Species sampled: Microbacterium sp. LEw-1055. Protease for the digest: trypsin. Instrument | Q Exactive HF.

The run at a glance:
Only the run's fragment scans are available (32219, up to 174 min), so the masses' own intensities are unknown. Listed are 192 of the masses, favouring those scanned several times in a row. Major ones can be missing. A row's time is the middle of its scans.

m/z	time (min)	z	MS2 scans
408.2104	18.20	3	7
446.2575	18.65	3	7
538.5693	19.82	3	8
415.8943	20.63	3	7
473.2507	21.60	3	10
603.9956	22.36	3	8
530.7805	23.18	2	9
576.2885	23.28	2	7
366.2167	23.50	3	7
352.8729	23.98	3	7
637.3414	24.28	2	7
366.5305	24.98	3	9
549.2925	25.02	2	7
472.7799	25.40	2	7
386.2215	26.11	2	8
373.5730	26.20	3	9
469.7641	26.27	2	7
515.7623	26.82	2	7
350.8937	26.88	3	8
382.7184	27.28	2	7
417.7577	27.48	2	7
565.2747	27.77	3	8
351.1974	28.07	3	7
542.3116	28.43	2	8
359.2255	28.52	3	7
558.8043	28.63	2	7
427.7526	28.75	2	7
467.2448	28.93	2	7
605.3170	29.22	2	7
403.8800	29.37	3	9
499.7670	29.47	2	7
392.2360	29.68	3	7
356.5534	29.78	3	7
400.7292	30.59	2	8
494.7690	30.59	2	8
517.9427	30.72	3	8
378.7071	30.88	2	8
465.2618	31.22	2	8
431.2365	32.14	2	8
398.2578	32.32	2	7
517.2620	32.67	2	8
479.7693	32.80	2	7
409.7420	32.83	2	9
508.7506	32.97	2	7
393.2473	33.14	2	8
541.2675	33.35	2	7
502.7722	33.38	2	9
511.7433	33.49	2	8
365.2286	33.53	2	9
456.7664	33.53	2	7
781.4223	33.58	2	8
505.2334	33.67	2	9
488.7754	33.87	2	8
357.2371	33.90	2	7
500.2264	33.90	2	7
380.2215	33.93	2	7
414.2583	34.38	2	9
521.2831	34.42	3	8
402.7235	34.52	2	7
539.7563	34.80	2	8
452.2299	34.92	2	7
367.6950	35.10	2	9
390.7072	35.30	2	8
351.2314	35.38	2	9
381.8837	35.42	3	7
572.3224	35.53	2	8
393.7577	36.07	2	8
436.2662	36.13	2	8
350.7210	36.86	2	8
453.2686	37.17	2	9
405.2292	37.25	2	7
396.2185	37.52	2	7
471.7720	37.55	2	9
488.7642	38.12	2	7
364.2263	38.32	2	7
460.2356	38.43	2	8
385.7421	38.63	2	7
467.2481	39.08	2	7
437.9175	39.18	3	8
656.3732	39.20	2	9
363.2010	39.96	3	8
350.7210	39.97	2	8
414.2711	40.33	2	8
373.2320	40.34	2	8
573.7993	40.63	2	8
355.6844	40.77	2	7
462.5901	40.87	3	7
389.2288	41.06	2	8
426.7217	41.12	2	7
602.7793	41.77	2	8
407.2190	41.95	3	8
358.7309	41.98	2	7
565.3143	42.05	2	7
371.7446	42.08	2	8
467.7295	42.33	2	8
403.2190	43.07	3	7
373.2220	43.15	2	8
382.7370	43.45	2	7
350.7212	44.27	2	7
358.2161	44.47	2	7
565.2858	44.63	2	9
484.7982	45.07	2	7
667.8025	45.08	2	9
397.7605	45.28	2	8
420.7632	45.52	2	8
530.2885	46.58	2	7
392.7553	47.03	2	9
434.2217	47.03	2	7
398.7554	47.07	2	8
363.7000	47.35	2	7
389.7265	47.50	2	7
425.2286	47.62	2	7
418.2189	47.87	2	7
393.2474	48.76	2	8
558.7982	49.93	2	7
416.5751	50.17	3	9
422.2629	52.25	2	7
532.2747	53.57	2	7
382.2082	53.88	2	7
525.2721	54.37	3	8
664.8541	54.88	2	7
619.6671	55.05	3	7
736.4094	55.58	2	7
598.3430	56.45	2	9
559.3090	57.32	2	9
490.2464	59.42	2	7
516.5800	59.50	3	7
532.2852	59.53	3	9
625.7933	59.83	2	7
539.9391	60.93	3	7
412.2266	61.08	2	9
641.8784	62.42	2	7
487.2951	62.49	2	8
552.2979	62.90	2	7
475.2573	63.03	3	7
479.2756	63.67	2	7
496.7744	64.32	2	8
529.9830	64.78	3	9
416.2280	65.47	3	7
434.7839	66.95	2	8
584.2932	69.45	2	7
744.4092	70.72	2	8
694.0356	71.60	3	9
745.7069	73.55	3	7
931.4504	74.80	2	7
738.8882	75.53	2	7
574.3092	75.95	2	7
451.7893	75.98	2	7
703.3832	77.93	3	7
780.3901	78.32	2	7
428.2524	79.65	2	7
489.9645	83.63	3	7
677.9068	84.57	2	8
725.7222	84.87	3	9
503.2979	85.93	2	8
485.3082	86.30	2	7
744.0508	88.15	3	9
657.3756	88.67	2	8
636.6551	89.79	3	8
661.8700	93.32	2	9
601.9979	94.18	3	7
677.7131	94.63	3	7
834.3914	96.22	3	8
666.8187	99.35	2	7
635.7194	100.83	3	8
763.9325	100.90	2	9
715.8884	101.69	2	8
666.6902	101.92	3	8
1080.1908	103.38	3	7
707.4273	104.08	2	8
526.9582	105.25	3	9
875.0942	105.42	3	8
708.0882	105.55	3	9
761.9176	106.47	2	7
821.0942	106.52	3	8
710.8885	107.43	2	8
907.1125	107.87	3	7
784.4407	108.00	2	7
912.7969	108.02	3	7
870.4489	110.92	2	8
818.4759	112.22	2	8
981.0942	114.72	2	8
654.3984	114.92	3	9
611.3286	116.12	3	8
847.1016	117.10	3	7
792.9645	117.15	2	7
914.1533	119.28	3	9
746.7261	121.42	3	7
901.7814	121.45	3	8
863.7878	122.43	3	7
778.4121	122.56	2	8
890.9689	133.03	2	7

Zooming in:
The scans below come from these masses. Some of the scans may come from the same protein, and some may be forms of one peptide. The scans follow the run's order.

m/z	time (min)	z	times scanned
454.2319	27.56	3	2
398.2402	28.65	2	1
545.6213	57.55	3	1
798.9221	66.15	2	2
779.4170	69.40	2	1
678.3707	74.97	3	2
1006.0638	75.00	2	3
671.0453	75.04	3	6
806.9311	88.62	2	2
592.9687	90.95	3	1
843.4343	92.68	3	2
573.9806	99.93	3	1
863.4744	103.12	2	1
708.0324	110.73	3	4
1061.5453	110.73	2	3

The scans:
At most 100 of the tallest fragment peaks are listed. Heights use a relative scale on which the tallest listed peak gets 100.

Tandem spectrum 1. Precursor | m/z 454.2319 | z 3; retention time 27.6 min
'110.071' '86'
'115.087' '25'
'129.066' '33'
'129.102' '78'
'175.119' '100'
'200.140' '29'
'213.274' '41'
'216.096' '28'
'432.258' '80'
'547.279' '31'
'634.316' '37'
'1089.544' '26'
Assignment: AGAVSGAAAASDSAVR
Certainty: 0.90
Matched peaks:
b2: 129.066
y1: 175.119
internal SGA: 216.096
y4: 432.258
y5: 547.279
y6: 634.316

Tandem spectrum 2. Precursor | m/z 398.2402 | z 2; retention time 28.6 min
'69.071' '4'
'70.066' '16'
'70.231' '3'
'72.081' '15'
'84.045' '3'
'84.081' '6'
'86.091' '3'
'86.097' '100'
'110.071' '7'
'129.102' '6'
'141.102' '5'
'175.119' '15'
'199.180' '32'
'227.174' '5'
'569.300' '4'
Assignment: LLPPAER
Certainty: 0.75
Matched peaks:
imm. P: 70.066
imm. E-H2O: 84.045
imm. L/I: 86.097
y1: 175.119
a2: 199.180
b2: 227.174
y5: 569.300

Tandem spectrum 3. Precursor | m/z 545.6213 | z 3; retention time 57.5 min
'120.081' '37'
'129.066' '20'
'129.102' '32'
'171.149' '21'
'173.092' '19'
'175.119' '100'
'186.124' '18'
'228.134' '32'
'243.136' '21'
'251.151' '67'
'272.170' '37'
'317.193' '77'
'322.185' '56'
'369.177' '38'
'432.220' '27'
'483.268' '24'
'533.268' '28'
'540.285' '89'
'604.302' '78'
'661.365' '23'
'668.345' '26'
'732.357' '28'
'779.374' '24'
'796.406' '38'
Assignment: LHAPLEELQATDAAR
Certainty: 0.99
Protein: Glutamyl-tRNA reductase (NMQ05_16340, A0ACD4B503, Microbacterium maritypicum)
Matched peaks:
internal AT: 173.092
y1: 175.119
internal LE: 243.136
b2: 251.151
y3: 317.193
b3: 322.185
y4: 432.220
y5: 533.268
y6: 604.302
b6: 661.365
y7: 732.357
Looks chimeric with: EGDIVAGVVQQGPNPR, charge 3, m/z 545.95; its peaks: y2 272.170, y4 483.268, y5 540.285, y6 668.345, y7 796.406

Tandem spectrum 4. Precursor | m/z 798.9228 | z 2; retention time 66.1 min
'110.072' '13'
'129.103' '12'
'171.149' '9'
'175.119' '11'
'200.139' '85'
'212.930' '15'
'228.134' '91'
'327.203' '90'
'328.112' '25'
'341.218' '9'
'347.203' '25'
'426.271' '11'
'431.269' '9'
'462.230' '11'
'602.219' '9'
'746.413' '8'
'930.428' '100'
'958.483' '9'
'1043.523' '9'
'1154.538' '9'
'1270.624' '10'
Assignment: NIVVQIPGQADDATR
Certainty: 0.99
Protein: Protein translocase subunit SecD (secD, A0A2T7WEJ2, Microbacterium testaceum)
Matched peaks:
y1: 175.119
a2: 200.139
b2: 228.134
b3: 327.203
internal VQI: 341.218
y3: 347.203
b4: 426.271
y4: 462.230
y9: 930.428
y11-NH3: 1154.538

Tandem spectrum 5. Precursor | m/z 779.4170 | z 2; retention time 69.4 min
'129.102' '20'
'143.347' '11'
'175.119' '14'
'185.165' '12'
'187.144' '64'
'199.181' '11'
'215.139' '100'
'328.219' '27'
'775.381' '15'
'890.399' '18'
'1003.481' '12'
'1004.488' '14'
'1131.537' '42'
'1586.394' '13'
Assignment: TLLVQLDNAEAQSR
Certainty: 0.99
Matched peaks:
y1: 175.119
a2: 187.144
b2: 215.139
b3: 328.219
y7: 775.381
y8: 890.399
y9: 1003.481
y9 iso1: 1004.488
y10: 1131.537

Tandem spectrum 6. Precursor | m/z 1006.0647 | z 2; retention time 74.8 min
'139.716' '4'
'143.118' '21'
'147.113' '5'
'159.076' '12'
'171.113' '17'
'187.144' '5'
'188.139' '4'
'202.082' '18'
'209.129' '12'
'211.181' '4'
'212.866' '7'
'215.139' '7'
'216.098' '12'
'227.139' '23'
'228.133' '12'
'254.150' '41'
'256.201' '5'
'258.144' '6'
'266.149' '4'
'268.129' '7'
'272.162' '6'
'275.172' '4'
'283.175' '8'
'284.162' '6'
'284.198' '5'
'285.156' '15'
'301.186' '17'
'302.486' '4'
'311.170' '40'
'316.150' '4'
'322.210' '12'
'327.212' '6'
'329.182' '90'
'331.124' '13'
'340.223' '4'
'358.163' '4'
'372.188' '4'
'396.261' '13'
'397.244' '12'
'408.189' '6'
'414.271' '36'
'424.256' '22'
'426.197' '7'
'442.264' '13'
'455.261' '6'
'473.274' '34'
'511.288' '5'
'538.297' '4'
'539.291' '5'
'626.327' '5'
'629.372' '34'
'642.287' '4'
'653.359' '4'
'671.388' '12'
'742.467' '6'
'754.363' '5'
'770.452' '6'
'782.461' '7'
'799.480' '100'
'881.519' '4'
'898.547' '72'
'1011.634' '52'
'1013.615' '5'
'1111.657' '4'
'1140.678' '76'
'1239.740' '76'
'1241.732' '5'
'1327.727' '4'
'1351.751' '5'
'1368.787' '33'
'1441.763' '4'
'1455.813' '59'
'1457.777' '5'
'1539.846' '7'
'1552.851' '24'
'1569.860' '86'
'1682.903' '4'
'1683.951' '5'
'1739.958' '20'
Assignment: GTLGINSEVEIVGLRPTQK
Certainty: 0.99
Matched peaks:
internal LG-CO: 143.118
y1: 147.113
b2: 159.076
internal LG: 171.113
internal TL-CO: 187.144
internal NS: 202.082
internal TL: 215.139
internal IN: 228.133
b3-H2O: 254.150
y2-NH3: 258.144
b3: 272.162
y2: 275.172
internal LGI: 284.198
internal GIN: 285.156
a4: 301.186
b4-H2O: 311.170
internal SEV: 316.150
internal GLR: 327.212
b4: 329.182
internal NSE: 331.124
internal EVE: 358.163
internal GINS: 372.188
a5: 414.271
b5-H2O: 424.256
b5: 442.264
y4-H2O: 455.261
y4: 473.274
b6-H2O: 538.297
b6-NH3: 539.291
y5: 629.372
y6: 742.467
b8-H2O: 754.363
y7-NH3: 782.461
y7: 799.480
y8-NH3: 881.519
y8: 898.547
y9: 1011.634
y10: 1140.678
y11: 1239.740
y12-NH3: 1351.751
y12: 1368.787
y13: 1455.813
y14-NH3: 1552.851
y14: 1569.860
y16: 1739.958

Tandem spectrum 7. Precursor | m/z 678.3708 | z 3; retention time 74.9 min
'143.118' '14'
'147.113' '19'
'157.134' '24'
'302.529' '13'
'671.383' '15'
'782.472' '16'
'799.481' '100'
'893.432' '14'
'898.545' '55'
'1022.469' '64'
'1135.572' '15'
Assignment: GTLGINSEVEIVGLRPTQK and a sodium ion in place of a proton (+21.982 Da), position not fixed by the fragments
Certainty: 0.40
Matched peaks:
y1: 147.113
y7: 799.481
b9: 893.432
y8: 898.545
b10: 1022.469
b11: 1135.572

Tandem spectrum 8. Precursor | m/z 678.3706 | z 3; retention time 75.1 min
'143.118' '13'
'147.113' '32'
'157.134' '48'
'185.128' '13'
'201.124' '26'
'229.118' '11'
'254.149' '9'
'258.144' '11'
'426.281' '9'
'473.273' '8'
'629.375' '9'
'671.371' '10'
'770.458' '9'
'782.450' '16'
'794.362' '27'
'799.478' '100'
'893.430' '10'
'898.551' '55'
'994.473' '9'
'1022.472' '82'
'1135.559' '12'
Assignment: GTLGINSEVEIVGLRPTQK + a sodium ion in place of a proton (+21.982 Da) (site open)
Certainty: 0.40
Matched peaks:
y1: 147.113
internal VE-CO: 201.124
internal VE: 229.118
b3-H2O: 254.149
y2-NH3: 258.144
internal VGLR: 426.281
y4: 473.273
y5: 629.375
y7-NH3: 782.450
b8: 794.362
y7: 799.478
b9: 893.430
y8: 898.551
b10: 1022.472
b11: 1135.559

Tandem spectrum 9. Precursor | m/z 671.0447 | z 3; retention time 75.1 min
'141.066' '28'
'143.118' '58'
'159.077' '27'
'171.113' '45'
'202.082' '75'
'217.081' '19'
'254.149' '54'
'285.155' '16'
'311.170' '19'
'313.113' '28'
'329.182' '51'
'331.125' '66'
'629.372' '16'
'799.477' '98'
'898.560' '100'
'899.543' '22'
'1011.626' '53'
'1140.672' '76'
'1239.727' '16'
The same neutral mass as scan 6, at another charge and at about the same time. The peaks in common include scan 6's b2, b4, y5, y7, y9, y10 and y11.
Assignment: GTLGINSEVEIVGLRPTQK
Certainty: 0.90
Matched peaks:
b2-H2O: 141.066
internal LG-CO: 143.118
b2: 159.077
internal LG: 171.113
internal NS: 202.082
internal SE: 217.081
b3-H2O: 254.149
internal GIN: 285.155
b4-H2O: 311.170
internal NSE-H2O: 313.113
b4: 329.182
internal NSE: 331.125
y5: 629.372
y7: 799.477
y9: 1011.626
y10: 1140.672
y11: 1239.727

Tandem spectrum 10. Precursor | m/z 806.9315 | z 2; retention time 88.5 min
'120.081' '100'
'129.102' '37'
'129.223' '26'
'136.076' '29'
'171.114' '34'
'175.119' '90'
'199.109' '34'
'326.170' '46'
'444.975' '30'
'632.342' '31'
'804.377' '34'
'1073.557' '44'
Assignment: TPIDLGLVGDVGETAR
Certainty: 0.90
Matched peaks:
a2: 171.114
y1: 175.119
b2: 199.109
internal PID: 326.170
y6: 632.342
y8: 804.377
y11: 1073.557

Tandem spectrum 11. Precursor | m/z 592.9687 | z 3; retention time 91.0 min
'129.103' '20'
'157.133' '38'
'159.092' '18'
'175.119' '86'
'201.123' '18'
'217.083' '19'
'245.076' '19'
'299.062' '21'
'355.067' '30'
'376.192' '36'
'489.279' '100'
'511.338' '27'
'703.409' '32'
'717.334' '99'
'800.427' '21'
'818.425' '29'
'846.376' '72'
Assignment: RGGMSIDELDTLLNSR
Certainty: 0.90
Matched peaks:
y1: 175.119
internal SI: 201.123
internal DT: 217.083
internal DE: 245.076
y3: 376.192
y4: 489.279
y6: 703.409
b7: 717.334
y7-H2O: 800.427
b8: 846.376

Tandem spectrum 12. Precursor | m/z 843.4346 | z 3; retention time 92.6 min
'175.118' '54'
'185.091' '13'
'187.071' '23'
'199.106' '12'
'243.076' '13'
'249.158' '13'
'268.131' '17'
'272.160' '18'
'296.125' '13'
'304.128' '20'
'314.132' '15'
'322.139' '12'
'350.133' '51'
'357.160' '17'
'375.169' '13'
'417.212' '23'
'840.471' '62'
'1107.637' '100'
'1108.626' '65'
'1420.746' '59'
Assignment: EGYIC(cam)TIGITPSEPAVGFGYIKR
Certainty: 0.90
Matched peaks:
y1: 175.118
internal PS: 185.091
b2: 187.071
internal TP: 199.106
internal TIG: 272.160
internal PSE-H2O: 296.125
internal PSE: 314.132
a3: 322.139
b3: 350.133
internal IC(cam)T-H2O: 357.160
internal IC(cam)T: 375.169
y7: 840.471
y10: 1107.637
y13: 1420.746

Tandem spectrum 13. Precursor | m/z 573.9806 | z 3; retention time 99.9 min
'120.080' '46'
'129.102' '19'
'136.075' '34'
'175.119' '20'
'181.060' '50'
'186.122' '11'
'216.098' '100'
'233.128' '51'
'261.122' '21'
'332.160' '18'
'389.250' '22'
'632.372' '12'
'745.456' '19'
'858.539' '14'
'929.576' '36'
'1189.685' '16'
Assignment: SQISDPYALLKDLTR
Certainty: 0.99
Matched peaks:
imm. Y: 136.075
y1: 175.119
y3-H2O²⁺: 186.122
b2: 216.098
internal PY-CO: 233.128
internal PY: 261.122
internal PYA: 332.160
y3: 389.250
y5: 632.372
y6: 745.456
y7: 858.539
y8: 929.576
y10: 1189.685

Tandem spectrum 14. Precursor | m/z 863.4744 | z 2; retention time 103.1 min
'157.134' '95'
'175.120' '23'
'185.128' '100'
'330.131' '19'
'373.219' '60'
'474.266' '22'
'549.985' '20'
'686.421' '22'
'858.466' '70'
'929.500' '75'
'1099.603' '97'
Assignment: ALVDDLGLAGDIVTPTR
Certainty: 0.99
Matched peaks:
a2: 157.134
y1: 175.120
b2: 185.128
internal VDD: 330.131
y3: 373.219
y4: 474.266
y6: 686.421
y8: 858.466
y9: 929.500
y11: 1099.603

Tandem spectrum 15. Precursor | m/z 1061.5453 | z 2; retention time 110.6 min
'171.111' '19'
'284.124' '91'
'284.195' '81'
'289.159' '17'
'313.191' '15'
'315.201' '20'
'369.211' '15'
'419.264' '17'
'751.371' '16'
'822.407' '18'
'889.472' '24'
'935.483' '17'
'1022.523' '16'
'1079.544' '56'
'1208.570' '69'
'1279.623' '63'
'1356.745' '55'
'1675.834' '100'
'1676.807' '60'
Assignment: LGLYPADLAEGSIAAEVYGGR
Certainty: 0.99
Matched peaks:
b2: 171.111
internal PAD: 284.124
b3: 284.195
y3: 289.159
y7: 751.371
y8: 822.407
y9: 935.483
y10: 1022.523
y11: 1079.544
y12: 1208.570
y13: 1279.623
y17: 1675.834

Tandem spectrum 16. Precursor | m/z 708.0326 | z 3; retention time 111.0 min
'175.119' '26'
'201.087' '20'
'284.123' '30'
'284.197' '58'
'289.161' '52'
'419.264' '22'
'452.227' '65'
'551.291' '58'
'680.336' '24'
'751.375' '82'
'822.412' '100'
Same neutral mass as scan 15, in a different charge state and at about the same time. The peaks in common include that scan's b3, y3, y7 and y8.
Assignment: LGLYPADLAEGSIAAEVYGGR
Certainty: 0.90
Matched peaks:
y1: 175.119
internal AE: 201.087
internal PAD: 284.123
b3: 284.197
y3: 289.161
y4: 452.227
y5: 551.291
y6: 680.336
y7: 751.375
y8: 822.412

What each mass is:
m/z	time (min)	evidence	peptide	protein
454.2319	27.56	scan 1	AGAVSGAAAASDSAVR	-
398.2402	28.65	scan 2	LLPPAER (uncertain)	-
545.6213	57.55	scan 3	LHAPLEELQATDAAR	Glutamyl-tRNA reductase (A0ACD4B503)
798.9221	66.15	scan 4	NIVVQIPGQADDATR	secD
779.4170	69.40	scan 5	TLLVQLDNAEAQSR	-
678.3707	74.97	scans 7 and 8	GTLGINSEVEIVGLRPTQK plus a sodium ion in place of a proton (+21.982 Da), site not determined (only a guess)	-
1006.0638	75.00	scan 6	GTLGINSEVEIVGLRPTQK	-
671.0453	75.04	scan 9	GTLGINSEVEIVGLRPTQK	-
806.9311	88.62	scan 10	TPIDLGLVGDVGETAR	-
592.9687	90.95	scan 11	RGGMSIDELDTLLNSR	-
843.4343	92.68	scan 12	EGYIC(cam)TIGITPSEPAVGFGYIKR	-
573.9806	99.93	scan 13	SQISDPYALLKDLTR	-
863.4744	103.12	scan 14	ALVDDLGLAGDIVTPTR	-
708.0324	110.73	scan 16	LGLYPADLAEGSIAAEVYGGR	-
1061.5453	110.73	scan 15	LGLYPADLAEGSIAAEVYGGR	-